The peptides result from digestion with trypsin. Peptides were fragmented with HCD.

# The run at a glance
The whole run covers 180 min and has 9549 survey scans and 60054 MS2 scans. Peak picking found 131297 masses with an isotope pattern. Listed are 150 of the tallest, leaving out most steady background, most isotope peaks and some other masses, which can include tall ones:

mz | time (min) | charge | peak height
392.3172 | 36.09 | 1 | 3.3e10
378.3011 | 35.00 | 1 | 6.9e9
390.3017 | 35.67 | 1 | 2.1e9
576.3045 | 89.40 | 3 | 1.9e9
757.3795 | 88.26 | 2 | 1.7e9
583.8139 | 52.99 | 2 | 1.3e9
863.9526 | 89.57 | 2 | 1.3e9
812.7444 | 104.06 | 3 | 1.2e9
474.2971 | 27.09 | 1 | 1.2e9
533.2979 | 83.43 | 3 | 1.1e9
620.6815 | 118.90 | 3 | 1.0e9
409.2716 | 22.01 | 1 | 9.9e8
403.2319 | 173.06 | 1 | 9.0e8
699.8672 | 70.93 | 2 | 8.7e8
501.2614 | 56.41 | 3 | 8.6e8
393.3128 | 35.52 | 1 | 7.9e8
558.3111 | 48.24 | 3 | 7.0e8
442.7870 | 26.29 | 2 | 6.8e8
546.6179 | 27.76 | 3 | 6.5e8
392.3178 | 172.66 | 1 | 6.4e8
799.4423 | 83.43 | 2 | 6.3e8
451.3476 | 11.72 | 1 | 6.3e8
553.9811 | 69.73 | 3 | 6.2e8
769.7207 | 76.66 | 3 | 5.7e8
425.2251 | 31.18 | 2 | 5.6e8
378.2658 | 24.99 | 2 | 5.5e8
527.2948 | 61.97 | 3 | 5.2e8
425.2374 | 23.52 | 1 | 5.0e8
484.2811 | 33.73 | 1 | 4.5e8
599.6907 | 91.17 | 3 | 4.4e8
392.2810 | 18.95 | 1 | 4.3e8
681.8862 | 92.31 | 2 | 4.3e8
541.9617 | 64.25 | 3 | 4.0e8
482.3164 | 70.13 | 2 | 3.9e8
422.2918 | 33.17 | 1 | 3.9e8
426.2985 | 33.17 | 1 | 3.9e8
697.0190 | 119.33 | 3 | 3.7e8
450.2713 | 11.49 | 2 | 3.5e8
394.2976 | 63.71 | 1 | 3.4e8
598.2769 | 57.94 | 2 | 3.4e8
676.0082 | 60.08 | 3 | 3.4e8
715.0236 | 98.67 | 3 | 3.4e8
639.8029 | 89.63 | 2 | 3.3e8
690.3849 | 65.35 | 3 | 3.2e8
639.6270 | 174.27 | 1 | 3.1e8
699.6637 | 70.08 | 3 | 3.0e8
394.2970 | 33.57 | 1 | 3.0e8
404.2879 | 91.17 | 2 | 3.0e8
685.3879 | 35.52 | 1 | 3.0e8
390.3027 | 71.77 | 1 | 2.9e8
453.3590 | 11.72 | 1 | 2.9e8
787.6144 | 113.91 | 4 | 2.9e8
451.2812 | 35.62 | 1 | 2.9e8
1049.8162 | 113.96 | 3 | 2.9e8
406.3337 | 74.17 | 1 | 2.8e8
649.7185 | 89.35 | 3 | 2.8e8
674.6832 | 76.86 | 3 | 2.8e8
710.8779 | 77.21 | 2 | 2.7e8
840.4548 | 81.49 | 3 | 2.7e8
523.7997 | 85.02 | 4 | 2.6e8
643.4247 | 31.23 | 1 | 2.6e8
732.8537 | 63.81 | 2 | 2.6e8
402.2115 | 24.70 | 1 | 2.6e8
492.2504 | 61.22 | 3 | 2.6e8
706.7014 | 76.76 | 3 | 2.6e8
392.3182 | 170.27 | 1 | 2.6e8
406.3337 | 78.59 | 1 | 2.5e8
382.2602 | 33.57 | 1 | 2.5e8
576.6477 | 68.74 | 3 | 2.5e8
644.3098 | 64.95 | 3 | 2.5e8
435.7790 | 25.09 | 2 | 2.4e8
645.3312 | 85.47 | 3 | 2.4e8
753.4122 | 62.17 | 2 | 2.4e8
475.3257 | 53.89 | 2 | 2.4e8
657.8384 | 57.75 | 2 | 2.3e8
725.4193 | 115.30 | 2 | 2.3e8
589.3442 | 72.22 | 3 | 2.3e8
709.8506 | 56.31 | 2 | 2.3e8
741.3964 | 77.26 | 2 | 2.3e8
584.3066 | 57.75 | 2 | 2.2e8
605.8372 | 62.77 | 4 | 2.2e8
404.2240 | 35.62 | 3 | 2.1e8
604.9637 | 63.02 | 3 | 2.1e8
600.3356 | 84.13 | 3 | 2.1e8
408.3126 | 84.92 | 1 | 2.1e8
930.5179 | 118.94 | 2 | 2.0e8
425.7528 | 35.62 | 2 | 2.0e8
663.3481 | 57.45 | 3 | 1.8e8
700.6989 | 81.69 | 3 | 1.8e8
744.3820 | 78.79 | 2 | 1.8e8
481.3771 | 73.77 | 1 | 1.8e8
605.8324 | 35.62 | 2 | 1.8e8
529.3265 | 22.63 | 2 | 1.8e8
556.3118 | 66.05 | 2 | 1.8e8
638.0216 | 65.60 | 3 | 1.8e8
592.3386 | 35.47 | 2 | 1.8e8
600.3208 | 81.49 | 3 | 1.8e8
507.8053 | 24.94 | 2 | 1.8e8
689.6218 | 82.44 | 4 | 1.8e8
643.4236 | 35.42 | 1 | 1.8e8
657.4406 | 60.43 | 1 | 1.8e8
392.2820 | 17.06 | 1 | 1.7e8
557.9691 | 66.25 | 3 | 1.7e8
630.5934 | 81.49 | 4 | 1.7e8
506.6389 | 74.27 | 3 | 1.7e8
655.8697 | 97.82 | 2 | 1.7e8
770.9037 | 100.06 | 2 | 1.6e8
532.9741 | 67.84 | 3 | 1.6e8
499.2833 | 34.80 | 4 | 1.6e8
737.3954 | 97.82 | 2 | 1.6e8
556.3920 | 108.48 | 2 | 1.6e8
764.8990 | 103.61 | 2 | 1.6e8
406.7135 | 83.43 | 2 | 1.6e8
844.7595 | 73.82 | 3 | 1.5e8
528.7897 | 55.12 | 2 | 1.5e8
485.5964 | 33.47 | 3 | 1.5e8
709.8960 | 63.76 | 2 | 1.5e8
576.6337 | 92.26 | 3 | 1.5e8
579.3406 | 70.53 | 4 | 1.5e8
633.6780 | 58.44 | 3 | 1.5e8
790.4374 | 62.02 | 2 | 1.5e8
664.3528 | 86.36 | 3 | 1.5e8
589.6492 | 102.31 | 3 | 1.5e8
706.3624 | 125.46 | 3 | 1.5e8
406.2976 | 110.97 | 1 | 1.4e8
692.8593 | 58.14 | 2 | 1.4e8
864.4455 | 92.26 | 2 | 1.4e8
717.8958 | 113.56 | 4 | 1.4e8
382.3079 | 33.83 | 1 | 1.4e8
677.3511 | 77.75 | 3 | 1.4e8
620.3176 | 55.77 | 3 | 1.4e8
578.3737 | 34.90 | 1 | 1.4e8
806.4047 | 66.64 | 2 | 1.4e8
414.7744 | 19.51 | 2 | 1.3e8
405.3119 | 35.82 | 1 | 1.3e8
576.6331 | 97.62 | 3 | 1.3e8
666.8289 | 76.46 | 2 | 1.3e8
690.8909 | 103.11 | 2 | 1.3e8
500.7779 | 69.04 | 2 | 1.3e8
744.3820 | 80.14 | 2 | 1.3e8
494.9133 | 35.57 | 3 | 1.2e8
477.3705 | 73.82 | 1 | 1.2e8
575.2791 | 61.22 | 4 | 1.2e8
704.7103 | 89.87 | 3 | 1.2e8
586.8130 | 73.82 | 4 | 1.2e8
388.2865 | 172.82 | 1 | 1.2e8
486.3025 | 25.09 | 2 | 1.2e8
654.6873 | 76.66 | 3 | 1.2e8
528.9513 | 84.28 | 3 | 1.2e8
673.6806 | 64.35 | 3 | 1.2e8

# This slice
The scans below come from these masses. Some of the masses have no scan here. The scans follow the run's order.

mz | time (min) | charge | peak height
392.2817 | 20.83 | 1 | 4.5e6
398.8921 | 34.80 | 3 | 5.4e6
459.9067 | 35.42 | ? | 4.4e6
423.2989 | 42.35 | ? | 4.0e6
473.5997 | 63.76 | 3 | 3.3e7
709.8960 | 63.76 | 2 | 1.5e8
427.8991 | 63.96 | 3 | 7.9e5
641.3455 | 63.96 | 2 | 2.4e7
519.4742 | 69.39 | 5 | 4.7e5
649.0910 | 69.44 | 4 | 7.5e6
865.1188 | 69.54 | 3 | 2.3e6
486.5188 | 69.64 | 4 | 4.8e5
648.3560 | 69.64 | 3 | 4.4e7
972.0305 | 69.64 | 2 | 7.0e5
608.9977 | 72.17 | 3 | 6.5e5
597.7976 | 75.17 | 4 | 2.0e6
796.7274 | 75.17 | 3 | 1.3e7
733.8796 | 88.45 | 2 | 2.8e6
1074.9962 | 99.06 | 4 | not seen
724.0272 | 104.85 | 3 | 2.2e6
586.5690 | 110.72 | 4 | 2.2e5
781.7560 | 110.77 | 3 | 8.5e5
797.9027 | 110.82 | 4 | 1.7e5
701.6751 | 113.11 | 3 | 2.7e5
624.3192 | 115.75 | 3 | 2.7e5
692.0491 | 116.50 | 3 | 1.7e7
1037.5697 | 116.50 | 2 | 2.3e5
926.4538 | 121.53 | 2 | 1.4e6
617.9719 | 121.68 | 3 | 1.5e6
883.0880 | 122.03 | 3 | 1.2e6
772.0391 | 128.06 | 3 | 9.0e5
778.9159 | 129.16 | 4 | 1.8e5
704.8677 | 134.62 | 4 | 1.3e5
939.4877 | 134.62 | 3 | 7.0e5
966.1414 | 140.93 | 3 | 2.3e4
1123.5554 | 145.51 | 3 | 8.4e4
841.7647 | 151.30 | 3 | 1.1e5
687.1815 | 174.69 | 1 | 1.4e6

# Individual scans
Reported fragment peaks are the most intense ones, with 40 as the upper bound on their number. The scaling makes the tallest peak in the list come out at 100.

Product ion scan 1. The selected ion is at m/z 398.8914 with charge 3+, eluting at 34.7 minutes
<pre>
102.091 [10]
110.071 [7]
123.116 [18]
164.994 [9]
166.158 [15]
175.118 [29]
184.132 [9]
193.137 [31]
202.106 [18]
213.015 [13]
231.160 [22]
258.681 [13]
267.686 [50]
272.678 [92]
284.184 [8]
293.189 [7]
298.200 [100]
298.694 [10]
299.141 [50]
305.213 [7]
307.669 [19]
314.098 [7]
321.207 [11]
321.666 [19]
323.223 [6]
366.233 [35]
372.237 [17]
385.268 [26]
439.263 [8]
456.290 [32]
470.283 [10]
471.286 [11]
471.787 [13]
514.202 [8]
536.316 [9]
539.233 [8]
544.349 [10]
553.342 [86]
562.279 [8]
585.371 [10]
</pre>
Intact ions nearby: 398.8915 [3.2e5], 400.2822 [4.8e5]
Plausible peptides:
1) (tmtpro)-RT(ph)PPAIR (95%)
Fragment assignments:
175.12  y1
231.16  b1^2
272.68  b2-H3PO4^2
305.21  tag ion
321.21  b3-H3PO4^2
321.67  b2^2
366.23  prec-H3PO4^3
439.26  y4-NH3
456.29  y4
536.32  y5-NH3
544.35  b2-H3PO4
553.34  y5

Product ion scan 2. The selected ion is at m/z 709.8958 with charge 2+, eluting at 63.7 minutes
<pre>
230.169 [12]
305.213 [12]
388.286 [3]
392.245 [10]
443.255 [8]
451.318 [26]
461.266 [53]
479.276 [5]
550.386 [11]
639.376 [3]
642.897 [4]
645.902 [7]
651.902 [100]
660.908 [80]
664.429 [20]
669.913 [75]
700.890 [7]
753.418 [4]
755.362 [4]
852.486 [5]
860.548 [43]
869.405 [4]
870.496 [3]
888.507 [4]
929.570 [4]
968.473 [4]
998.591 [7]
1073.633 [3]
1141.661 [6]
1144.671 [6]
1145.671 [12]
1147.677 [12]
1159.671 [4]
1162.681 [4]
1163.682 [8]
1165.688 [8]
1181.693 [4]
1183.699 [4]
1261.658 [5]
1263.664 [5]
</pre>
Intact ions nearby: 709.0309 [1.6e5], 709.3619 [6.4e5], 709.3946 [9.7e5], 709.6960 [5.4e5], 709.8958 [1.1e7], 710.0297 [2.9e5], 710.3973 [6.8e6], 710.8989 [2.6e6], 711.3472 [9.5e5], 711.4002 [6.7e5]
Plausible peptides:
1) (tmtpro)-SS(ph)PVNVK(tmtpro) (99%)
Fragment assignments:
305.21  tag ion
392.25  b1
451.32  y1
461.27  b2-H3PO4
550.39  y2
660.91  prec-H3PO4^2
664.43  y3
700.89  prec-H2O^2
755.36  b4
860.55  y5
869.41  b5
870.50  b6-H3PO4
929.57  y6-H3PO4
968.47  b6

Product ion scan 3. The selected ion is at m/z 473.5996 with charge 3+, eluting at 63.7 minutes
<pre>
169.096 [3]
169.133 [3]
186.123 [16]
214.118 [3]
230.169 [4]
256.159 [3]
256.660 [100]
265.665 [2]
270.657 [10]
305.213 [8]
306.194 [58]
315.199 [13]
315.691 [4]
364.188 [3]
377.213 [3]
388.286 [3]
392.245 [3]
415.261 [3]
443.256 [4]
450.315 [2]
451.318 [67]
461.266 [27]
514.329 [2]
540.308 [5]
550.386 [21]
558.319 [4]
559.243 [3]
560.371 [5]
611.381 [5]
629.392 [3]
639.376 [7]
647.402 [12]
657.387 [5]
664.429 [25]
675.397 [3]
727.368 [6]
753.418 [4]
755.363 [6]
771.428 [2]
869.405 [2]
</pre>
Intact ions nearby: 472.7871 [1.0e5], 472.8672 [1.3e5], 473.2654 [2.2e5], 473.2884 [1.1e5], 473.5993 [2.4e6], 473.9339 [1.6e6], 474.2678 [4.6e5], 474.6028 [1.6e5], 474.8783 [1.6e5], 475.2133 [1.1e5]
The same neutral mass as scan 2, in a different charge state and at about the same time. Shared peaks include scan 2's b1, b4, b5, y1, y2 and y3.
Plausible peptides:
1) (tmtpro)-SS(ph)PVNVK(tmtpro) (98%)
Fragment assignments:
305.21  tag ion
392.25  b1
451.32  y1
461.27  b2-H3PO4
550.39  y2
558.32  b3-H3PO4
559.24  b2
647.40  y3-NH3
657.39  b4-H3PO4
664.43  y3
727.37  a4
755.36  b4
771.43  b5-H3PO4
869.41  b5

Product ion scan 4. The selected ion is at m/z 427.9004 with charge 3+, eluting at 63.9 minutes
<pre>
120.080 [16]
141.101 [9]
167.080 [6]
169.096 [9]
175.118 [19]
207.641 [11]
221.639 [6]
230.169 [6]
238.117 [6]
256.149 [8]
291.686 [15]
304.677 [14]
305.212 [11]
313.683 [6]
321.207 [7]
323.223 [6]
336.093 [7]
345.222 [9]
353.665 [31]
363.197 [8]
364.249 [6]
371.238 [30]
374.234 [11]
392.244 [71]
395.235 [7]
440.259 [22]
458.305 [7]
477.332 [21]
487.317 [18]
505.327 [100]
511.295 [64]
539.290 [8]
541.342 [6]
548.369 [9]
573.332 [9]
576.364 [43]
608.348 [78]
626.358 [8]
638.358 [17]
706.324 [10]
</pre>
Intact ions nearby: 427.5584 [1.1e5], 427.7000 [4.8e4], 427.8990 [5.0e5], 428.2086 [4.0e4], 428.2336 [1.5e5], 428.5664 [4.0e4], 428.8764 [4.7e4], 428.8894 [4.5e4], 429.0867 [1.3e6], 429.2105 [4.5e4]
Plausible peptides:
1) (tmtpro)-SLAPAS(ph)PVR (95%)
Fragment assignments:
141.10  internal AP-CO
169.10  internal AP
175.12  y1
256.15  y5-H3PO4^2
304.68  y6-H3PO4^2
305.21  tag ion
336.09  internal PAS(ph)
353.67  y6^2
364.25  a1
371.24  y3
392.24  b1
395.24  prec-H3PO4^3
440.26  y4-H3PO4
477.33  a2
487.32  b2-H2O
505.33  b2
511.30  y5-H3PO4
548.37  a3
576.36  b3
608.35  y6-H3PO4
706.32  y6

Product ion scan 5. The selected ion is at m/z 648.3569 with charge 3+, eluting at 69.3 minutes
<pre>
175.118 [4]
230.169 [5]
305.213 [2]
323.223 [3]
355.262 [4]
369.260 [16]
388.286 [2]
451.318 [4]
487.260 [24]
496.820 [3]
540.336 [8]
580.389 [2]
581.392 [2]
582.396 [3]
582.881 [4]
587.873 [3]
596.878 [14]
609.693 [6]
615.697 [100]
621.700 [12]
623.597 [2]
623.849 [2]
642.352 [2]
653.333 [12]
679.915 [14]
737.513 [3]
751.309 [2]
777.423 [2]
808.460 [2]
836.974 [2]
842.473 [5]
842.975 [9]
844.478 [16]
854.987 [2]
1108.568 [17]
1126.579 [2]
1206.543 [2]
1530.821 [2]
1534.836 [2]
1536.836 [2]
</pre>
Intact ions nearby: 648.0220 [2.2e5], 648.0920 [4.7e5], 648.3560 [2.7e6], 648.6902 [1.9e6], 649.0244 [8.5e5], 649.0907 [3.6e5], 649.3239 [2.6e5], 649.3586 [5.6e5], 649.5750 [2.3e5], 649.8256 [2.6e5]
Plausible peptides:
1) (tmtpro)-K(tmtpro)PSASLPS(ph)PSGAR (98%)
Fragment assignments:
175.12  y1
305.21  tag ion
369.26  b1^2
487.26  y5
496.82  b4^2
540.34  b5^2
587.87  b6-H2O^2
596.88  b6^2
615.70  prec-H3PO4^3
642.35  prec-H2O^3
653.33  y7-H3PO4
679.92  b8-H3PO4^2
737.51  b1
751.31  y7
777.42  b9^2
1108.57  y12-H3PO4
1206.54  y12
1536.84  b9-NH3

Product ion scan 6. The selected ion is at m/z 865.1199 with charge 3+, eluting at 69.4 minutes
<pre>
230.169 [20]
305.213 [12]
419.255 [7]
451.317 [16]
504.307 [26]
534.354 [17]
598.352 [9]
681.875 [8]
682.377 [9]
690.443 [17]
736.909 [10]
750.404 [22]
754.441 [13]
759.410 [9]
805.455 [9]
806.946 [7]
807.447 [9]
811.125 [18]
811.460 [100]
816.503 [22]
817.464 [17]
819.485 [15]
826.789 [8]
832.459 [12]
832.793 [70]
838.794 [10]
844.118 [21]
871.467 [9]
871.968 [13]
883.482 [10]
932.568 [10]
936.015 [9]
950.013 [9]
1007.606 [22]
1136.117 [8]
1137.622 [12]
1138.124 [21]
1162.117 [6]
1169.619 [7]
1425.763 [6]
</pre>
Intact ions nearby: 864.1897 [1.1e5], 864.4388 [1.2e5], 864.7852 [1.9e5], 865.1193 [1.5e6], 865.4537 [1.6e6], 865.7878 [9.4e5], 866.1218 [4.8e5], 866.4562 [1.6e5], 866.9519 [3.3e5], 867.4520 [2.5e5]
Plausible peptides:
1) (tmtpro)-NSK(tmtpro)S(ph)PEEHLEGVM(ox)K(tmtpro) (85%)
2) (tmtpro)-NS(ph)K(tmtpro)SPEEHLEGVM(ox)K(tmtpro) (10%)
Fragment assignments (first sequence):
305.21  tag ion
419.26  b1
451.32  y1
504.31  b4-H3PO4^2
534.35  y2-CH4SO
598.35  y2
681.88  b7-H3PO4^2
682.38  b7-H3PO4^2 13C
690.44  y4-CH4SO
750.40  b8-H3PO4^2
754.44  y4
806.95  b9-H3PO4^2
807.45  b9-H3PO4^2 13C
819.49  y5-CH4SO
832.46  prec-H3PO4^3
871.47  b10-H3PO4^2
871.97  b10-H3PO4^2 13C
883.48  y5
932.57  y6-CH4SO
1007.61  b4-H3PO4

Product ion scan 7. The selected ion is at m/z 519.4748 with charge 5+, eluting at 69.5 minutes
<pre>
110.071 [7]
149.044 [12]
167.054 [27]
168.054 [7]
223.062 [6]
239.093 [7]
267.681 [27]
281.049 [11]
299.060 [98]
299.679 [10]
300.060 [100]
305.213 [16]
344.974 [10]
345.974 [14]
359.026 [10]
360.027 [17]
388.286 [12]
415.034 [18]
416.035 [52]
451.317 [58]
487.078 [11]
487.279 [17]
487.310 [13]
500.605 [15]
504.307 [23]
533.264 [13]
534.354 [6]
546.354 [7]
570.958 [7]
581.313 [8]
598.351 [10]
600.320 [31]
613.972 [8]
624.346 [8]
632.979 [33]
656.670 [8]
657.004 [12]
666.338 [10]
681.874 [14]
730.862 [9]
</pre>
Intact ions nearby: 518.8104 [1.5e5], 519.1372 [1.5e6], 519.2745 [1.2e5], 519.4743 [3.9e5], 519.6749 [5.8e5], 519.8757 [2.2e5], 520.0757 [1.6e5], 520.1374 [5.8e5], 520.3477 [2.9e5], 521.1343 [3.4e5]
Plausible peptides:
1) (tmtpro)-NSK(tmtpro)S(ph)PEEHLEGVM(ox)K(tmtpro) (80%)
2) (tmtpro)-NS(ph)K(tmtpro)SPEEHLEGVM(ox)K(tmtpro) (15%)
Fragment assignments (first sequence):
110.07  immonium H
267.68  y2-CH4SO^2
299.68  y2^2
305.21  tag ion
451.32  y1
504.31  b4-H3PO4^2
533.26  b8^3
534.35  y2-CH4SO
570.96  b9^3
598.35  y2
613.97  b10^3
632.98  b11^3
666.34  b6^2
681.87  b7-H3PO4^2
730.86  b7^2

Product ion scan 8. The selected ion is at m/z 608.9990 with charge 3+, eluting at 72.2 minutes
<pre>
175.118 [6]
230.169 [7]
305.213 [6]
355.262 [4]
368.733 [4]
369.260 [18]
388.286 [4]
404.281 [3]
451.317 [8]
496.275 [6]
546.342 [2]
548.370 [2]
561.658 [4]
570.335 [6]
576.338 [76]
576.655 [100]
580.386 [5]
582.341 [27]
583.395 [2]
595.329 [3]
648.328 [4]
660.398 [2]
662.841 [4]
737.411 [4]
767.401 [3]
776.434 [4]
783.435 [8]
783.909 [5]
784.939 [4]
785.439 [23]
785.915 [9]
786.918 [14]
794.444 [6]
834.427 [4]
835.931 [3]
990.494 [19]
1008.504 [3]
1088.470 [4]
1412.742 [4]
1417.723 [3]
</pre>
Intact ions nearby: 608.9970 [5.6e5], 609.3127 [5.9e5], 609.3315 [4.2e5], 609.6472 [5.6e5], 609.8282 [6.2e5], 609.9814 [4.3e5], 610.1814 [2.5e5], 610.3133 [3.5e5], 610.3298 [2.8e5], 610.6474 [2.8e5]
Plausible peptides: no reliable match

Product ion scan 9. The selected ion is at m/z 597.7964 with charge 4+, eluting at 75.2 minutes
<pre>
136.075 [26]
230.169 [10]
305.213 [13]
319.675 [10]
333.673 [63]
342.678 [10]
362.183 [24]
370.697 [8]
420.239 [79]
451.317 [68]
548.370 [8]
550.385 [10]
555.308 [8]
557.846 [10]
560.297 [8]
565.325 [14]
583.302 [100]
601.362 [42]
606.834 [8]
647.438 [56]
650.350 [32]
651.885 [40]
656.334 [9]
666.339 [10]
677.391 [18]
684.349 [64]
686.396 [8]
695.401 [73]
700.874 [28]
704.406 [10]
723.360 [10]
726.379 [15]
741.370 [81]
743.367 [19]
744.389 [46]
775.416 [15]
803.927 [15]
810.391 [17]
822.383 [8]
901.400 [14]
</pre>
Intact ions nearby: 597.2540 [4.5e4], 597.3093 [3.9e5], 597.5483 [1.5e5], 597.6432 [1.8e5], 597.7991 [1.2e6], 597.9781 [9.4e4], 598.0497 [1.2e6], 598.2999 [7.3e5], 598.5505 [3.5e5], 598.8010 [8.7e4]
Plausible peptides:
1) (tmtpro)-DYTGC(cam)STSERLS(ph)PVK(tmtpro) (95%)
Fragment assignments:
136.08  immonium Y
305.21  tag ion
420.24  b1
451.32  y1
550.39  y2
555.31  a2
557.85  y7-H3PO4^2
583.30  b2
601.36  y8-H3PO4^2
606.83  y7^2
647.44  y3
650.35  y8^2
651.89  y9-H3PO4^2
666.34  b3-H2O
684.35  b3
695.40  y10-H3PO4^2
700.87  y9^2
723.36  b4-H2O
741.37  b4
744.39  y10^2
775.42  y11-H3PO4^2
803.93  y12-H3PO4^2
822.38  b12-H3PO4^2
901.40  b5

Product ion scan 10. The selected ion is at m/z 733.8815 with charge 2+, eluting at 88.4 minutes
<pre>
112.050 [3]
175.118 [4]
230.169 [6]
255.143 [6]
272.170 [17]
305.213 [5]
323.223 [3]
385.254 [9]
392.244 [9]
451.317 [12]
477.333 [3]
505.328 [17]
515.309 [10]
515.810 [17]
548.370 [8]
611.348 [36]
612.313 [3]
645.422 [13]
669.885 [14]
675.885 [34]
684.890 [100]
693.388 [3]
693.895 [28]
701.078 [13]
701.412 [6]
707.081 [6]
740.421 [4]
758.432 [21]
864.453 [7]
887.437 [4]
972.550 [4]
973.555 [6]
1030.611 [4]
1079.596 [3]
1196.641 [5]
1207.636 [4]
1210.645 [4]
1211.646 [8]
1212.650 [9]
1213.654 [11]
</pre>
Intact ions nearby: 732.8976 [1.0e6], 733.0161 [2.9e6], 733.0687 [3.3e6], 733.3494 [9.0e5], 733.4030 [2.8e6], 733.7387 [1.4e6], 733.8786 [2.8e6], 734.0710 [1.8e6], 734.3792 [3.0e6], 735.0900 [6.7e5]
Plausible peptides:
1) (tmtpro)-SLPSS(ph)PELPR (90%)
2) (tmtpro)-SLPS(ph)SPELPR (5%)
Fragment assignments (first sequence):
175.12  y1
255.14  y2-NH3
272.17  y2
305.21  tag ion
385.25  y3
392.24  b1
477.33  a2
505.33  b2
611.35  y5
684.89  prec-H3PO4^2
758.43  b5-H3PO4
864.45  y8-H3PO4

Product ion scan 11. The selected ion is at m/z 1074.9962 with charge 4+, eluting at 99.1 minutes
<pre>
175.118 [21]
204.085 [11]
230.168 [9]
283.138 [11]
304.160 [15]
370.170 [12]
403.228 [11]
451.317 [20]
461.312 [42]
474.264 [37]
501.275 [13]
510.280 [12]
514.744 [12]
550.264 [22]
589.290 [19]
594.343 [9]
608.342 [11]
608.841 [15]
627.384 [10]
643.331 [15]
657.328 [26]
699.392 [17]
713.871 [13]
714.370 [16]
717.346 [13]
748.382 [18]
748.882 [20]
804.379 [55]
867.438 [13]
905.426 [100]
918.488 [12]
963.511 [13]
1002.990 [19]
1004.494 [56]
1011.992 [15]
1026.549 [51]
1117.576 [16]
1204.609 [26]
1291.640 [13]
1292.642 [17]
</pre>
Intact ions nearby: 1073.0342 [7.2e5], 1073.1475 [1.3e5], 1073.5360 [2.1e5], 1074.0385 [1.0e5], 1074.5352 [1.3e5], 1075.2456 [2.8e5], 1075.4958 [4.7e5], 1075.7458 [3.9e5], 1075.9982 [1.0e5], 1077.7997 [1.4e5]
Plausible peptides:
1) (tmtpro)-RPS(ph)FSSAPVIS(ph)PASNSAPANSNSNSNSSLVTSQDAVER (30%)
2) (tmtpro)-RPSFSS(ph)APVIS(ph)PASNSAPANSNSNSNSSLVTSQDAVER (30%)
3) (tmtpro)-RPSFS(ph)SAPVIS(ph)PASNSAPANSNSNSNSSLVTSQDAVER (25%)
Fragment assignments (first sequence):
175.12  y1
283.14  internal PAN
304.16  y2
370.17  internal PASN
403.23  y3
461.31  b1
474.26  y4
510.28  b7-H3PO4^2
514.74  b6-H2O^2
550.26  b7-H2O^2
589.29  y5
608.34  b9-H3PO4^2
608.84  b9-H3PO4^2 13C
627.38  b3-H3PO4
657.33  b9^2
713.87  b10^2
714.37  b10^2 13C
717.35  y6
748.38  b11-H3PO4^2
748.88  b11-H3PO4^2 13C
804.38  y7
905.43  y8
1004.49  y9
1011.99  b17-H3PO4^2
1117.58  y10
1204.61  y11
1291.64  y12
1292.64  y12 13C

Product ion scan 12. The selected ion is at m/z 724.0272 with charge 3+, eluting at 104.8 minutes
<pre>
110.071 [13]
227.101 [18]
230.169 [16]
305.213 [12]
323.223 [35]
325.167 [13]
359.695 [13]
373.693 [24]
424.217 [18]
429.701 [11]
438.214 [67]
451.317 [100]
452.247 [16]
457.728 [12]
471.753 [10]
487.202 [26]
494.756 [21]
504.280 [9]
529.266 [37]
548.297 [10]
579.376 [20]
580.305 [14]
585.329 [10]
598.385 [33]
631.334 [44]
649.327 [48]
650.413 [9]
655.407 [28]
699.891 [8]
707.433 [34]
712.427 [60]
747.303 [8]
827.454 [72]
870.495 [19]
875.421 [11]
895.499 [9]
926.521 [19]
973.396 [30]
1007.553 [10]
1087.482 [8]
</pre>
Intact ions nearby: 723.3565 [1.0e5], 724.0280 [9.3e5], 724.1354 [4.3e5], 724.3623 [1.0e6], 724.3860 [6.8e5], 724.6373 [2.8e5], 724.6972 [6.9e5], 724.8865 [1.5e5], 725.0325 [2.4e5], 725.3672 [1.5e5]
Plausible peptides:
1) (tmtpro)-M(ox)QS(ph)PELSAVDGGFK(tmtpro) (99%)
Fragment assignments:
227.10  internal PE
305.21  tag ion
451.32  y1
452.25  b1
580.31  b2
598.39  y2
649.33  b3-H3PO4
655.41  y3
712.43  y4
747.30  b3
827.45  y5
875.42  b5-H3PO4
926.52  y6
973.40  b5

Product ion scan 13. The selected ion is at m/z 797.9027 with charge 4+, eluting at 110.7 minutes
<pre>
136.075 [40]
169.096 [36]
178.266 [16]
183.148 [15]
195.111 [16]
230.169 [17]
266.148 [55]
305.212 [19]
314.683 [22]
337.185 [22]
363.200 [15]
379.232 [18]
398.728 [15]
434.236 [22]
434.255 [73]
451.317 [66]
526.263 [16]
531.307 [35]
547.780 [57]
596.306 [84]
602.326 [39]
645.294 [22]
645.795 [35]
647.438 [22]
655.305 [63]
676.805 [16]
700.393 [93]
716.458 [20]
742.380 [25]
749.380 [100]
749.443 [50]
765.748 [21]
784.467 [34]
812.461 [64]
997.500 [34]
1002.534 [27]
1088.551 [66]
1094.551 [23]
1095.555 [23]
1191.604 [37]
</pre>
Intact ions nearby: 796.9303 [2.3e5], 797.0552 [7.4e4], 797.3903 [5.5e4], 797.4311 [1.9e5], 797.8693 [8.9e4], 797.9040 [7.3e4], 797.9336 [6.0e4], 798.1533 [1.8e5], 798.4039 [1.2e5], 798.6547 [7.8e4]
Plausible peptides:
1) (tmtpro)-EPPPAYEPPAPAPAPLPPPSAPSVQSS(ph)R (40%)
2) (tmtpro)-EPPPAYEPPAPAPAPLPPPSAPS(ph)VQSSR (20%)
3) (tmtpro)-EPPPAYEPPAPAPAPLPPPSAPSVQS(ph)SR (20%)
4) (tmtpro)-EPPPAYEPPAPAPAPLPPPS(ph)APSVQSSR (5%)
Fragment assignments (first sequence):
136.08  immonium Y
266.15  internal PPA
305.21  tag ion
337.19  internal PAPA
363.20  internal PPPA
379.23  internal PAPL
434.26  b1
526.26  internal PPPAY
531.31  b2
547.78  y11-H3PO4^2
596.31  y12-H3PO4^2
645.29  y12^2
645.80  y12^2 13C
655.31  internal PPPAYE
742.38  y7-H3PO4
997.50  y10-H3PO4
1088.55  b7
1094.55  y11-H3PO4
1095.56  y11-H3PO4 13C
1191.60  y12-H3PO4

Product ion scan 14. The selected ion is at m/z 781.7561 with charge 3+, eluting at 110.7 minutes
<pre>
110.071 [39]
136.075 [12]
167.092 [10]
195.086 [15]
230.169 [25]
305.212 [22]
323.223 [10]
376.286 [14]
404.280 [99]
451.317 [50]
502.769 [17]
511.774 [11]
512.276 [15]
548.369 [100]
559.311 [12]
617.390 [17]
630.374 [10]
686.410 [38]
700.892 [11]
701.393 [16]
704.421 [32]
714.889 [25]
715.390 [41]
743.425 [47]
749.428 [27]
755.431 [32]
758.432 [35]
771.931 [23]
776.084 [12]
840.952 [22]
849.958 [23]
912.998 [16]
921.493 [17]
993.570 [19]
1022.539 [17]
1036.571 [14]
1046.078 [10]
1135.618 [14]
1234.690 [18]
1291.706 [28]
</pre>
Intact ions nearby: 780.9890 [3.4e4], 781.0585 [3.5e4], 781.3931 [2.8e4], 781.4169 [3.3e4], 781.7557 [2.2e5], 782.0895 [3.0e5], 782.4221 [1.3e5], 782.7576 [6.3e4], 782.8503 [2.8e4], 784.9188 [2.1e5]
Plausible peptides:
1) (tmtpro)-VPEQYTLVGHLSS(ph)PK(tmtpro) (95%)
Fragment assignments:
110.07  immonium H
136.08  immonium Y
167.09  internal GH-CO
195.09  internal GH
305.21  tag ion
376.29  a1
404.28  b1
451.32  y1
548.37  y2
617.39  y3-H3PO4
630.37  b3
704.42  y4-H3PO4
714.89  b10^2
715.39  b10^2 13C
758.43  b4
776.08  prec-NH3^3
921.49  b5
1022.54  b6
1135.62  b7
1234.69  b8
1291.71  b9

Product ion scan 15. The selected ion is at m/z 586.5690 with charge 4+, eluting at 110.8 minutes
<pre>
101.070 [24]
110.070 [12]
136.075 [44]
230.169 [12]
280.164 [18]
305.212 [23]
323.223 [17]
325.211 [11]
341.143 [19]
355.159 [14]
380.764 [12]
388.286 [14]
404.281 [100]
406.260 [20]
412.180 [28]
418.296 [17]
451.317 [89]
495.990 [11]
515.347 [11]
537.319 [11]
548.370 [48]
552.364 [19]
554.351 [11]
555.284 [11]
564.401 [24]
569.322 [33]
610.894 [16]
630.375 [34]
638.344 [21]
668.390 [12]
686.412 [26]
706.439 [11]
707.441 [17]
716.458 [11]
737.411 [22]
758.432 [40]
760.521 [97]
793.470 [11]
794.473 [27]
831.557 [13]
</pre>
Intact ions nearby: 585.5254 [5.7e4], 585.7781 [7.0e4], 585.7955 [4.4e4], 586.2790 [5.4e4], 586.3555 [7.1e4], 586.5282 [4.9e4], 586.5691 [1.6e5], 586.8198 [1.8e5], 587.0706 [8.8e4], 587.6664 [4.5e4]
The same neutral mass as scan 14, at another charge and at about the same time. The peaks in common include that scan's b1, b3, b4, y1 and y2.
Plausible peptides:
1) (tmtpro)-VPEQYTLVGHLSS(ph)PK(tmtpro) (60%)
2) (tmtpro)-VPEQYTLVGHLS(ph)SPK(tmtpro) (20%)
Fragment assignments (first sequence):
101.07  immonium Q
110.07  immonium H
136.08  immonium Y
305.21  tag ion
355.16  internal PEQ
404.28  b1
451.32  y1
548.37  y2
555.28  y7^2
630.38  b3
758.43  b4

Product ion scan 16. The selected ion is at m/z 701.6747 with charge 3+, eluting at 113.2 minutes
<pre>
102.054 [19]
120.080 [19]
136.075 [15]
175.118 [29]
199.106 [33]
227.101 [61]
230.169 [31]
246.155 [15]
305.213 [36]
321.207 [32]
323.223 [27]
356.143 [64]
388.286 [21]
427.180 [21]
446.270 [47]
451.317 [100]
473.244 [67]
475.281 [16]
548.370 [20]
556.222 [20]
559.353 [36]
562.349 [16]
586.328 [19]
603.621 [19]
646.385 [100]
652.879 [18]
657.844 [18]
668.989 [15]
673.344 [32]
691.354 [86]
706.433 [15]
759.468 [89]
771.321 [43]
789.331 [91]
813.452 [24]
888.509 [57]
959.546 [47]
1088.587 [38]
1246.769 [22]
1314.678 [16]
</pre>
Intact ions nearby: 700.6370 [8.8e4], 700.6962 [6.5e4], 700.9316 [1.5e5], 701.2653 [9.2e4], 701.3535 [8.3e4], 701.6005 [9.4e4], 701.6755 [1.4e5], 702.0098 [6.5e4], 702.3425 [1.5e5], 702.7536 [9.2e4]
Plausible peptides:
1) (tmtpro)-ST(ph)SEPEEAELSLSLAR (60%)
2) (tmtpro)-S(ph)TSEPEEAELSLSLAR (35%)
Fragment assignments (first sequence):
102.05  immonium E
175.12  y1
199.11  internal EP-CO
227.10  internal EP
246.16  y2
305.21  tag ion
356.14  internal EPE
427.18  internal PEEA
446.27  y4
475.28  b2-H3PO4
556.22  internal PEEAE
559.35  y5
646.39  y6
657.84  y12^2
691.35  b4-H3PO4
759.47  y7
771.32  b4-H2O
789.33  b4
888.51  y8
959.55  y9
1088.59  y10
1314.68  y12

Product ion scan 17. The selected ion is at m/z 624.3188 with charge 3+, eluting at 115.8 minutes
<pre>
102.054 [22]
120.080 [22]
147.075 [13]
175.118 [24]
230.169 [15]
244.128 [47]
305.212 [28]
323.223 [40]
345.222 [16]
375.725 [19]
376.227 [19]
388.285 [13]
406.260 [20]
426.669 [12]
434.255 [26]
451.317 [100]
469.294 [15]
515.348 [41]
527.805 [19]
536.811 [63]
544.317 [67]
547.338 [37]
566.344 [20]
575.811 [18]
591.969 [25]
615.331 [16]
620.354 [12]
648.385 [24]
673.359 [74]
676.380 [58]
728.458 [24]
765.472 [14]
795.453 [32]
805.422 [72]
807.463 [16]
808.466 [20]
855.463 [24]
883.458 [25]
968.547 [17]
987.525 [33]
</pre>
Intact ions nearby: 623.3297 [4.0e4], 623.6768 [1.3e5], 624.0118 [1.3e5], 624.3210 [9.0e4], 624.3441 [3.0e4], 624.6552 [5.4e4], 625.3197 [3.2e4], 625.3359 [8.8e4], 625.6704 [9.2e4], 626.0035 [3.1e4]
Plausible peptides:
1) (tmtpro)-ELEELS(ph)LEAQGIR (99%)
Fragment assignments:
102.05  immonium E
175.12  y1
305.21  tag ion
345.22  y3
406.26  a1
434.26  b1
544.32  y5
547.34  b2
648.39  a3
673.36  y6
676.38  b3
805.42  b4
855.46  y8-H3PO4
968.55  y9-H3PO4
987.53  b6-H3PO4

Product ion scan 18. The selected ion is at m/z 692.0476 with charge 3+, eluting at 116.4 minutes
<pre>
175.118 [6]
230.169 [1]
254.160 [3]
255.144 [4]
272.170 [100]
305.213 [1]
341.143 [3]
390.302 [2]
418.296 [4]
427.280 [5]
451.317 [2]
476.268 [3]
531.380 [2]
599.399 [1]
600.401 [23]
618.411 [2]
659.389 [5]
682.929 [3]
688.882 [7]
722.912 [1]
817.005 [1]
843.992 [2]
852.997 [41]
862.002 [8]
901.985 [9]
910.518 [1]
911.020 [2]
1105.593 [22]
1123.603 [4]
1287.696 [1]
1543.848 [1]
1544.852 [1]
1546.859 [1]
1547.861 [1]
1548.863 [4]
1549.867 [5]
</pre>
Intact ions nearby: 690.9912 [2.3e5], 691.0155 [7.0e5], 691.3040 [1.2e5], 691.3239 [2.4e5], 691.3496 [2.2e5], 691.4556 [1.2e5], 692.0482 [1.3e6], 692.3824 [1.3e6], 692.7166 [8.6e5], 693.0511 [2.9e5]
Plausible peptides:
1) (tmtpro)-LLS(ph)PRPSLLTPAGDPR (90%)
Fragment assignments:
175.12  y1
254.16  y2-H2O
255.14  y2-NH3
272.17  y2
305.21  tag ion
341.14  internal PAGD
390.30  a1
418.30  b1
427.28  b5-H3PO4^2
476.27  b5^2
531.38  b2
600.40  b3-H3PO4
659.39  prec-H3PO4^3
682.93  b10-H3PO4^2
688.88  y13^2
722.91  b10-H2O^2
853.00  b14-H3PO4^2
901.99  b14^2
1105.59  y11-H2O
1123.60  y11

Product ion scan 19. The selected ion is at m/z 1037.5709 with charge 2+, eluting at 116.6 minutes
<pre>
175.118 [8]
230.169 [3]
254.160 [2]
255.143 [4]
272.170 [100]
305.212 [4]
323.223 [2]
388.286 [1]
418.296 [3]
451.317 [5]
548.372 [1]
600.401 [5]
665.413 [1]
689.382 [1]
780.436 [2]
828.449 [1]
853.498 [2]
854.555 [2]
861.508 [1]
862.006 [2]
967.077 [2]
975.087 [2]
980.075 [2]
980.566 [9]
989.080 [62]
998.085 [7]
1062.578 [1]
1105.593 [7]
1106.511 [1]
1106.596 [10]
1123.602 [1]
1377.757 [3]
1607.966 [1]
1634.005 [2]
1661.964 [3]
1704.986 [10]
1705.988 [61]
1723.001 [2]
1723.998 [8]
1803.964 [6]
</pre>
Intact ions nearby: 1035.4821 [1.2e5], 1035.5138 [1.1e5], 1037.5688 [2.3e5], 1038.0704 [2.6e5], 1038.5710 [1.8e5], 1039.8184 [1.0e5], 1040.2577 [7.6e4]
Same neutral mass as scan 18, at another charge and at about the same time. Recurring here: scan 18's b1, y1, y2 and y11.
Plausible peptides:
1) (tmtpro)-LLS(ph)PRPSLLTPAGDPR (85%)
Fragment assignments:
175.12  y1
254.16  y2-H2O
255.14  y2-NH3
272.17  y2
305.21  tag ion
418.30  b1
600.40  b3-H3PO4
780.44  b11^2
1105.59  y11-H2O
1123.60  y11
1704.99  b14-H3PO4

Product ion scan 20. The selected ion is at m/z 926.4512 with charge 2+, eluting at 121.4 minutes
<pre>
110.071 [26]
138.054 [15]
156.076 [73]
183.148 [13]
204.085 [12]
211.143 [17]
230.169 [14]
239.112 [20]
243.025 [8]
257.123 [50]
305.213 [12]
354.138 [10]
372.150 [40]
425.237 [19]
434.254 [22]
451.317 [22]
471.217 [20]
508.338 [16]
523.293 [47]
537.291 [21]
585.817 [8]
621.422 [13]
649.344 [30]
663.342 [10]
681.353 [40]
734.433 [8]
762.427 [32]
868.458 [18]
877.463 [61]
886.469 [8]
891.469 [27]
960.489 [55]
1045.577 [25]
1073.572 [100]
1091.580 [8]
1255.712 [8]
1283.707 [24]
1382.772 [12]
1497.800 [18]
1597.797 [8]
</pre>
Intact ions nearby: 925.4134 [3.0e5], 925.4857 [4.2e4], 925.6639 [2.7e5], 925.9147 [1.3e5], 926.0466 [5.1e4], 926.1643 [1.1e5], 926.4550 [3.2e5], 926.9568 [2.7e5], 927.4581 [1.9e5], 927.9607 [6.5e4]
Plausible peptides:
1) (tmtpro)-ETNLES(ph)LPLVDTH (99%)
Fragment assignments:
110.07  immonium H
156.08  y1
183.15  internal LP-CO
211.14  internal LP
239.11  y2-H2O
257.12  y2
305.21  tag ion
354.14  y3-H2O
372.15  y3
425.24  internal PLVD
434.25  b1
471.22  y4
649.34  b3
663.34  y6-H2O
681.35  y6
734.43  a4
762.43  b4
877.46  prec-H3PO4^2
891.47  b5
960.49  b6-H3PO4
1073.57  b7-H3PO4
1283.71  b9-H3PO4
1382.77  b10-H3PO4
1497.80  b11-H3PO4

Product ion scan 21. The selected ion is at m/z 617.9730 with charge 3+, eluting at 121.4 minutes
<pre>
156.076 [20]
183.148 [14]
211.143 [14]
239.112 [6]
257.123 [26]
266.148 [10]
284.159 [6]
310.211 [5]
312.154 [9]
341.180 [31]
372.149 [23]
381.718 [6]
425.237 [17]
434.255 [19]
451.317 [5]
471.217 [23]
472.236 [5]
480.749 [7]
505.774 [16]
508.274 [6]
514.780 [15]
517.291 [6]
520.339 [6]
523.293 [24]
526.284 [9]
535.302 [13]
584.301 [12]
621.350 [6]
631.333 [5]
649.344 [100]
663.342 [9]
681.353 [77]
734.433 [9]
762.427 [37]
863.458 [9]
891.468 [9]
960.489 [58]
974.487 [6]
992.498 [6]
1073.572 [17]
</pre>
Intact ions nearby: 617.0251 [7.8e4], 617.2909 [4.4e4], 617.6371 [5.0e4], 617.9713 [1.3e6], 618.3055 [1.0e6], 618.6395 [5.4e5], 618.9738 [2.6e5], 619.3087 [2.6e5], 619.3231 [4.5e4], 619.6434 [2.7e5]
Same neutral mass as scan 20, in a different charge state and at about the same time. Recurring here: scan 20's b3, b4, b5, y1, y2, y3, y4 and y6.
Plausible peptides:
1) (tmtpro)-ETNLES(ph)LPLVDTH (99%)
Fragment assignments:
156.08  y1
183.15  internal LP-CO
211.14  internal LP
239.11  y2-H2O
257.12  y2
310.21  internal PLV
341.18  y6^2
372.15  y3
425.24  internal PLVD
434.26  b1
471.22  y4
517.29  b2-H2O
526.28  internal PLVDT
535.30  b2
584.30  y5
621.35  a3
631.33  b3-H2O
649.34  b3
663.34  y6-H2O
681.35  y6
734.43  a4
762.43  b4
863.46  y8-H3PO4
891.47  b5
960.49  b6-H3PO4
992.50  y9-H3PO4
1073.57  b7-H3PO4

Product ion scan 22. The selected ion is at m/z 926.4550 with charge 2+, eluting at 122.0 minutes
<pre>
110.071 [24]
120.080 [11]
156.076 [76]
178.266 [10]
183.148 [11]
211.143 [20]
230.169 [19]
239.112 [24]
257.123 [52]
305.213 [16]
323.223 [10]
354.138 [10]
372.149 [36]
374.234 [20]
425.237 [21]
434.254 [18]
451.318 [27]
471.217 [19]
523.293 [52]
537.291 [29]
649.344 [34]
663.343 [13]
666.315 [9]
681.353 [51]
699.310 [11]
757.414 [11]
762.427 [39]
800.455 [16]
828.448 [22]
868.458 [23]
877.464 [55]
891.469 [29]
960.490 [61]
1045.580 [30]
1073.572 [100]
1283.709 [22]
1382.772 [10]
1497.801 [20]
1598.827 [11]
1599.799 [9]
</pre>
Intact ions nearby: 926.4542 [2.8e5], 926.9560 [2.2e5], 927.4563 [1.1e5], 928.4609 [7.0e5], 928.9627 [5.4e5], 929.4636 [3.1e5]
Same neutral mass as scan 21, in a different charge state. Recurring here: scan 21's b3, b4, b5, y1, y2, y3, y4 and y6.
Plausible peptides:
1) (tmtpro)-ETNLES(ph)LPLVDTH (99%)
Fragment assignments:
110.07  immonium H
156.08  y1
183.15  internal LP-CO
211.14  internal LP
239.11  y2-H2O
257.12  y2
305.21  tag ion
354.14  y3-H2O
372.15  y3
425.24  internal PLVD
434.25  b1
471.22  y4
649.34  b3
663.34  y6-H2O
681.35  y6
762.43  b4
877.46  prec-H3PO4^2
891.47  b5
960.49  b6-H3PO4
1073.57  b7-H3PO4
1283.71  b9-H3PO4
1382.77  b10-H3PO4
1497.80  b11-H3PO4

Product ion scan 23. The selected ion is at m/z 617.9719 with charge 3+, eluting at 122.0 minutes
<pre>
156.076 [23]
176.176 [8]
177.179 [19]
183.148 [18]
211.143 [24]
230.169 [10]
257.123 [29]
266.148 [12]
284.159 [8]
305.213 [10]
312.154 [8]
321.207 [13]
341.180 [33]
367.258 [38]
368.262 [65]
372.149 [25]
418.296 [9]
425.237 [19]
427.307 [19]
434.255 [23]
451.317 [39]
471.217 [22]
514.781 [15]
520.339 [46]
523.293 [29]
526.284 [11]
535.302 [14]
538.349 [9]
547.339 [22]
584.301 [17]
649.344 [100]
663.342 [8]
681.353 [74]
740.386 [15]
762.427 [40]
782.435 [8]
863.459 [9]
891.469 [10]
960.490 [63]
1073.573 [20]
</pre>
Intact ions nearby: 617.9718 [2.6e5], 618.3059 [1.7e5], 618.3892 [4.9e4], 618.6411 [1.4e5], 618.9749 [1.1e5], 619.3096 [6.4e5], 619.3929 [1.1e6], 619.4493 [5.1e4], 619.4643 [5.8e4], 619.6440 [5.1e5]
Same neutral mass as scan 22, in a different charge state and at about the same time. Recurring here: that scan's b3, b4, b5, y1, y2, y3, y4 and y6.
Plausible peptides:
1) (tmtpro)-ETNLES(ph)LPLVDTH (99%)
Fragment assignments:
156.08  y1
183.15  internal LP-CO
211.14  internal LP
257.12  y2
305.21  tag ion
341.18  y6^2
372.15  y3
425.24  internal PLVD
434.26  b1
471.22  y4
526.28  internal PLVDT
535.30  b2
584.30  y5
649.34  b3
663.34  y6-H2O
681.35  y6
762.43  b4
863.46  y8-H3PO4
891.47  b5
960.49  b6-H3PO4
1073.57  b7-H3PO4

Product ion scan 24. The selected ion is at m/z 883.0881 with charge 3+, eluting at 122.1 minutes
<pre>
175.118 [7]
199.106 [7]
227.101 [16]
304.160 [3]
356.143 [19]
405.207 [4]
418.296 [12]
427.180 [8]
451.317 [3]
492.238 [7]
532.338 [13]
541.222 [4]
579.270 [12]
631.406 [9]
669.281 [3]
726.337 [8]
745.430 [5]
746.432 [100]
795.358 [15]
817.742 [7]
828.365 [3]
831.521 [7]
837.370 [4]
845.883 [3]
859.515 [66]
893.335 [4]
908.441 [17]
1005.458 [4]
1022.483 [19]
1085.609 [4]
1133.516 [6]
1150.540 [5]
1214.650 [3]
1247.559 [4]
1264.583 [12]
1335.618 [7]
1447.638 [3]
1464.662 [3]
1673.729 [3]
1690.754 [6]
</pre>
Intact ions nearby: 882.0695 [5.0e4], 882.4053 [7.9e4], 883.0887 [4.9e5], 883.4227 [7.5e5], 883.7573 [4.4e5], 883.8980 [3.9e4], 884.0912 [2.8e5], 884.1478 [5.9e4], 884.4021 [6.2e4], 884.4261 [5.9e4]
Plausible peptides:
1) (tmtpro)-INVDIPEEANQNLS(ph)FSSTER (99%)
Fragment assignments:
175.12  y1
199.11  internal PE-CO
227.10  internal PE
304.16  y2
356.14  internal PEE
405.21  y3
418.30  b1
427.18  internal PEEA
492.24  y4
532.34  b2
541.22  internal PEEAN
579.27  y5
631.41  b3
669.28  internal PEEANQ
726.34  y6
746.43  b4
795.36  y7-H3PO4
831.52  a5
845.88  y15-H3PO4^2
859.52  b5
893.34  y7
908.44  y8-H3PO4
1022.48  y9-H3PO4
1085.61  b7
1150.54  y10-H3PO4
1214.65  b8
1264.58  y11-H3PO4
1335.62  y12-H3PO4
1464.66  y13-H3PO4
1690.75  y15-H3PO4

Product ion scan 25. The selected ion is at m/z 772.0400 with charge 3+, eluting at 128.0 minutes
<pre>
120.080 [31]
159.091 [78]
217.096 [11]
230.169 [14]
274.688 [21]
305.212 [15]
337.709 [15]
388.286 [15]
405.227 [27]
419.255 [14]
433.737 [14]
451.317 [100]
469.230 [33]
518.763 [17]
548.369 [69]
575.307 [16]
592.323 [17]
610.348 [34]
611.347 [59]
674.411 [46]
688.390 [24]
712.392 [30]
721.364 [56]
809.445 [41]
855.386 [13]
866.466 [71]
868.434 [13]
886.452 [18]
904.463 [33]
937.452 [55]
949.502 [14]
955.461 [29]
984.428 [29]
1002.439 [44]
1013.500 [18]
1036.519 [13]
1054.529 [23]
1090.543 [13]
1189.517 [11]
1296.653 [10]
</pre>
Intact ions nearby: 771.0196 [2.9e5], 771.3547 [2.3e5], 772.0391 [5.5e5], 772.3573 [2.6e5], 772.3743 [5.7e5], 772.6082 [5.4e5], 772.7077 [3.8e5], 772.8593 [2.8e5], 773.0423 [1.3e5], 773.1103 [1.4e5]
Plausible peptides:
1) (tmtpro)-NSS(ph)LSEWLM(ox)GPTC(cam)K(tmtpro) (60%)
2) (tmtpro)-NS(ph)SLSEWLM(ox)GPTC(cam)K(tmtpro) (40%)
Fragment assignments (first sequence):
159.09  immonium W
305.21  tag ion
405.23  y4^2
419.26  b1
433.74  y5^2
451.32  y1
575.31  b3-H3PO4
611.35  y2
688.39  b4-H3PO4
712.39  y3
809.45  y4
855.39  b5-H2O
866.47  y5
904.46  b6-H3PO4
949.50  y6-CH4SO
984.43  b6-H2O
1002.44  b6
1013.50  y6
1090.54  b7-H3PO4

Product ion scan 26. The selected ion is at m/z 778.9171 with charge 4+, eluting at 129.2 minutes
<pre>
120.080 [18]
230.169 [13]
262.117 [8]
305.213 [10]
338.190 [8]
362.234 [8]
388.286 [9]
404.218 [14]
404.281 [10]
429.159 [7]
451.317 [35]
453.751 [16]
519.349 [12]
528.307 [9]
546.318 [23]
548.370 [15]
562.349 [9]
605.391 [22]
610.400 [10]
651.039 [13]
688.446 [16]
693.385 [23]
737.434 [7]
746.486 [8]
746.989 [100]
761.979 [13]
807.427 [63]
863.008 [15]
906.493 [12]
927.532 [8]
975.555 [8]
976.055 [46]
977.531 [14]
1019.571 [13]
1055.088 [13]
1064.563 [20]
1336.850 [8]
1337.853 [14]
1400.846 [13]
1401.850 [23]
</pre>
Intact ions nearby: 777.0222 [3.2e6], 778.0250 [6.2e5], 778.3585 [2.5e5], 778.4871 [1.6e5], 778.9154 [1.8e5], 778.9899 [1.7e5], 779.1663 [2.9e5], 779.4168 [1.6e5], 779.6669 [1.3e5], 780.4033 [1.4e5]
Plausible peptides:
1) (tmtpro)-GPSFNVASPESDFGVS(ph)LK(tmtpro)GPK(tmtpro) (95%)
Fragment assignments:
120.08  immonium F
262.12  internal FN
305.21  tag ion
362.23  b1
429.16  internal PESD
451.32  y1
519.35  y4^2
528.31  b3-H2O
546.32  b3
548.37  y2
605.39  y3
610.40  y6-H3PO4^2
688.45  y8-H3PO4^2
693.39  b4
737.43  y8^2
761.98  y9-H3PO4^2
807.43  b5
863.01  y11-H3PO4^2
906.49  b6
927.53  y12-H3PO4^2
976.06  y13-H3PO4^2
977.53  b7
1019.57  y14-H3PO4^2
1055.09  y15-H3PO4^2
1064.56  b8

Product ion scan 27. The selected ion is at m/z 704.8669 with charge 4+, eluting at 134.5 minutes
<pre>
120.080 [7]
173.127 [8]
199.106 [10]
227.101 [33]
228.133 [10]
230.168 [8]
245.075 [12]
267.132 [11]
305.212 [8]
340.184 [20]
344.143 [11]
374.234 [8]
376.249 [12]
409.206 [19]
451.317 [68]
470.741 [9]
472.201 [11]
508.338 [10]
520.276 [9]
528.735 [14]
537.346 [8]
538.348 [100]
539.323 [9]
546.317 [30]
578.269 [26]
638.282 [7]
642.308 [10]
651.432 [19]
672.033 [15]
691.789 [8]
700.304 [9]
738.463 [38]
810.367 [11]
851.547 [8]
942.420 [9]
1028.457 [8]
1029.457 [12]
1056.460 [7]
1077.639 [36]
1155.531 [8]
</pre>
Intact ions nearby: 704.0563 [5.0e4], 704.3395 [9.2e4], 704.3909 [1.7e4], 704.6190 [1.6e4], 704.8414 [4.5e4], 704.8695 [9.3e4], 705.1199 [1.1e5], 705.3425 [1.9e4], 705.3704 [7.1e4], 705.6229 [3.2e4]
Plausible peptides:
1) (tmtpro)-ATS(ph)PSNNVDEVQIPEISLSK(tmtpro) (85%)
2) (tmtpro)-AT(ph)SPSNNVDEVQIPEISLSK(tmtpro) (10%)
Fragment assignments (first sequence):
199.11  internal PE-CO
227.10  internal PE
228.13  internal VQ
245.08  internal DE
305.21  tag ion
340.18  internal IPE
344.14  internal VDE
376.25  b1
451.32  y1
472.20  internal DEVQ
538.35  y2
539.32  y7^2
546.32  b3-H3PO4
651.43  y3
738.46  y4
810.37  b5-H2O
851.55  y5
942.42  b6
1056.46  b7
1077.64  y7
1155.53  b8

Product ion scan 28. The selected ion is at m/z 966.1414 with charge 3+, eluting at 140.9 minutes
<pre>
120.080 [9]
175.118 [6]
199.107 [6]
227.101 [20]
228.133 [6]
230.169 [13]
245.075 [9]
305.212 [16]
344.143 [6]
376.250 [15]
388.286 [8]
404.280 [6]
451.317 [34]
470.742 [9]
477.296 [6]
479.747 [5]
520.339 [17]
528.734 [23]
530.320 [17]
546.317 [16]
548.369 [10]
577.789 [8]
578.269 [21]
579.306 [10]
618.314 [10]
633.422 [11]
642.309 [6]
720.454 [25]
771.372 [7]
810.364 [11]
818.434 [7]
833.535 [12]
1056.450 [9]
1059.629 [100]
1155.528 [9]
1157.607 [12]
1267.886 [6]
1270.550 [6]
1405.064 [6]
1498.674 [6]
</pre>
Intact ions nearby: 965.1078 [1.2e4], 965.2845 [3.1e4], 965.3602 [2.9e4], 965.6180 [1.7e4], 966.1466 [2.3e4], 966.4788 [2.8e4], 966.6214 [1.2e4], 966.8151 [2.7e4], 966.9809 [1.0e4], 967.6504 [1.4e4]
Against scan 27, this peptide measures about 79.96 Da heavier. Recurring here: scan 27's b1, b8 and y1. Moved by the same mass, divided by the ion's charge: scan 27's y2 to 618.31, y4 to 818.43, y7 to 1157.61, y7^2 to 579.31.
Plausible peptides:
1) (tmtpro)-ATS(ph)PSNNVDEVQIPEISLS(ph)K(tmtpro) (95%)
Fragment assignments:
199.11  internal PE-CO
227.10  internal PE
228.13  internal VQ
245.08  internal DE
305.21  tag ion
344.14  internal VDE
376.25  b1
451.32  y1
477.30  b2
520.34  y2-H3PO4
530.32  y7-H3PO4^2
546.32  b3-H3PO4
579.31  y7^2
618.31  y2
633.42  y3-H3PO4
720.45  y4-H3PO4
810.36  b5-H2O
818.43  y4
833.54  y5-H3PO4
1059.63  y7-H3PO4
1155.53  b8
1157.61  y7
1270.55  b9
1498.67  b11

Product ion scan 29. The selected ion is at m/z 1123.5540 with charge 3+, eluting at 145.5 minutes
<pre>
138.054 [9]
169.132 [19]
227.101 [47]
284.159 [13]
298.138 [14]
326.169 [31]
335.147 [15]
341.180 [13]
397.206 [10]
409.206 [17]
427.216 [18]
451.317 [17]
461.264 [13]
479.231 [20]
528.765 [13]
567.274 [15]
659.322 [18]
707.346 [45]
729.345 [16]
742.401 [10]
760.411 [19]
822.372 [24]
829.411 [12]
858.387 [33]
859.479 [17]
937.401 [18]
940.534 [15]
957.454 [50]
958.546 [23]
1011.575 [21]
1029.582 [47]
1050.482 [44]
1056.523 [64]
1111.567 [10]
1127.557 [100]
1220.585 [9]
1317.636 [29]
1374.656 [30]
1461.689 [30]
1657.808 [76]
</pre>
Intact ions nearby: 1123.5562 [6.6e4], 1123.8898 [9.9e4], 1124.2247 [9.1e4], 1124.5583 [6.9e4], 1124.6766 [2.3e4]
Plausible peptides:
1) (tmtpro)-S(ph)SGLEVVAPEVTSAPVSGPGILDDSATIC(cam)R (65%)
2) (tmtpro)-SS(ph)GLEVVAPEVTSAPVSGPGILDDSATIC(cam)R (35%)
Fragment assignments (first sequence):
227.10  internal PE
284.16  internal PVS
298.14  internal APE
326.17  internal PEV
335.15  y2
341.18  internal PVSG
397.21  internal VAPE
427.22  internal PEVT
461.26  b2-H3PO4
659.32  y12^2
707.35  y6
729.35  b4
760.41  b5-H3PO4
822.37  y7
829.41  y16^2
858.39  b5
859.48  b6-H3PO4
937.40  y8
957.45  b6
958.55  b7-H3PO4
1029.58  b8-H3PO4
1050.48  y9
1056.52  b7
1127.56  b8
1220.59  y11
1317.64  y12
1374.66  y13
1461.69  y14
1657.81  y16

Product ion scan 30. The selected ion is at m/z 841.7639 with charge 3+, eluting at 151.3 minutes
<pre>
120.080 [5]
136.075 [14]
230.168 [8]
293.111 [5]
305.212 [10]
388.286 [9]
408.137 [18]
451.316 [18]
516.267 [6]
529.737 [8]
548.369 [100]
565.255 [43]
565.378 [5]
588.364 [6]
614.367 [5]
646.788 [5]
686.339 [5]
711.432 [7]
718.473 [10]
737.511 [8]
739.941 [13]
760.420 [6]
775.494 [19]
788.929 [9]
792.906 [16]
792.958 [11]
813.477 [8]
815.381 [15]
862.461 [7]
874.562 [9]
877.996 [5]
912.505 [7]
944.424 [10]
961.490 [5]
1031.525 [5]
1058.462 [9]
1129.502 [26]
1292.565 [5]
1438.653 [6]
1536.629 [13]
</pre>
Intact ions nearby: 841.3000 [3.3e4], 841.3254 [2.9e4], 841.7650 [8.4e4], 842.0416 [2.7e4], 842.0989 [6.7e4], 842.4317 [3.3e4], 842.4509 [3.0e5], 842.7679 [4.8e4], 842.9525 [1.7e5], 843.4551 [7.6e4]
Plausible peptides:
1) (tmtpro)-S(ph)TLEENAYEDIVGGLPK(tmtpro) (60%)
2) (tmtpro)-ST(ph)LEENAYEDIVGGLPK(tmtpro) (40%)
Fragment assignments (first sequence):
136.08  immonium Y
293.11  internal YE
305.21  tag ion
408.14  internal YED
451.32  y1
548.37  y2
588.36  b3-H3PO4
686.34  b3
718.47  y4
775.49  y5
815.38  b4
874.56  y6
944.42  b5
1031.53  b7-H3PO4
1058.46  b6
1129.50  b7
1292.57  b8
1438.65  b10-H3PO4
1536.63  b10

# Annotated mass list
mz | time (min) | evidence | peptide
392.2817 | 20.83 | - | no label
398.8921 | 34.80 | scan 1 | (tmtpro)-RT(ph)PPAIR
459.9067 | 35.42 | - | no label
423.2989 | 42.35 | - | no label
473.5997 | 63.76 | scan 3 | (tmtpro)-SS(ph)PVNVK(tmtpro)
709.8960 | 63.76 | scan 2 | (tmtpro)-SS(ph)PVNVK(tmtpro)
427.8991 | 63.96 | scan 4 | (tmtpro)-SLAPAS(ph)PVR
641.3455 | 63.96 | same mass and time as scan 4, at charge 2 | (tmtpro)-SLAPAS(ph)PVR
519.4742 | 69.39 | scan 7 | (tmtpro)-NSK(tmtpro)S(ph)PEEHLEGVM(ox)K(tmtpro) (site uncertain)
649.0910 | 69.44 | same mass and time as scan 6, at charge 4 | (tmtpro)-NSK(tmtpro)S(ph)PEEHLEGVM(ox)K(tmtpro) (site uncertain)
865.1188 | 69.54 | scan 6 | (tmtpro)-NSK(tmtpro)S(ph)PEEHLEGVM(ox)K(tmtpro) (site uncertain)
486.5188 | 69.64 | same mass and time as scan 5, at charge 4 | (tmtpro)-K(tmtpro)PSASLPS(ph)PSGAR
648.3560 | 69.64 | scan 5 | (tmtpro)-K(tmtpro)PSASLPS(ph)PSGAR
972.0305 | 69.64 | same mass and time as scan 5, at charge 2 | (tmtpro)-K(tmtpro)PSASLPS(ph)PSGAR
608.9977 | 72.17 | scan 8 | no label
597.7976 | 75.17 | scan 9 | (tmtpro)-DYTGC(cam)STSERLS(ph)PVK(tmtpro)
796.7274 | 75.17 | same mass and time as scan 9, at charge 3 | (tmtpro)-DYTGC(cam)STSERLS(ph)PVK(tmtpro)
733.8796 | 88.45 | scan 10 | (tmtpro)-SLPSS(ph)PELPR (site uncertain)
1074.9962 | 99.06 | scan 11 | (tmtpro)-RPS(ph)FSSAPVIS(ph)PASNSAPANSNSNSNSSLVTSQDAVER (site uncertain)
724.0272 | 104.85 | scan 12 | (tmtpro)-M(ox)QS(ph)PELSAVDGGFK(tmtpro)
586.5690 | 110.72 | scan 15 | (tmtpro)-VPEQYTLVGHLSS(ph)PK(tmtpro) (uncertain)
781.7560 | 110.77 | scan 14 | (tmtpro)-VPEQYTLVGHLSS(ph)PK(tmtpro)
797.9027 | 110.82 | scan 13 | (tmtpro)-EPPPAYEPPAPAPAPLPPPSAPSVQSS(ph)R (site uncertain)
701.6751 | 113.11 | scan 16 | (tmtpro)-ST(ph)SEPEEAELSLSLAR (site uncertain)
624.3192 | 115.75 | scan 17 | (tmtpro)-ELEELS(ph)LEAQGIR
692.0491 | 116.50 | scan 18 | (tmtpro)-LLS(ph)PRPSLLTPAGDPR
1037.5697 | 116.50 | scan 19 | (tmtpro)-LLS(ph)PRPSLLTPAGDPR
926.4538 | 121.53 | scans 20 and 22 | (tmtpro)-ETNLES(ph)LPLVDTH
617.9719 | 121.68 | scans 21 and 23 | (tmtpro)-ETNLES(ph)LPLVDTH
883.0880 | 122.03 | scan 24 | (tmtpro)-INVDIPEEANQNLS(ph)FSSTER
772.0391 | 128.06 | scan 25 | (tmtpro)-NSS(ph)LSEWLM(ox)GPTC(cam)K(tmtpro) (site uncertain)
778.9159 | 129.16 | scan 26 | (tmtpro)-GPSFNVASPESDFGVS(ph)LK(tmtpro)GPK(tmtpro)
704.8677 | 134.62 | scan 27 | (tmtpro)-ATS(ph)PSNNVDEVQIPEISLSK(tmtpro) (site uncertain)
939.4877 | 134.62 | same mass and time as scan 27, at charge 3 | (tmtpro)-ATS(ph)PSNNVDEVQIPEISLSK(tmtpro) (site uncertain)
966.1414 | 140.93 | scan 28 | (tmtpro)-ATS(ph)PSNNVDEVQIPEISLS(ph)K(tmtpro)
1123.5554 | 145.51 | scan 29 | (tmtpro)-S(ph)SGLEVVAPEVTSAPVSGPGILDDSATIC(cam)R (site uncertain)
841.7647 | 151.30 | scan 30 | (tmtpro)-S(ph)TLEENAYEDIVGGLPK(tmtpro) (site uncertain)
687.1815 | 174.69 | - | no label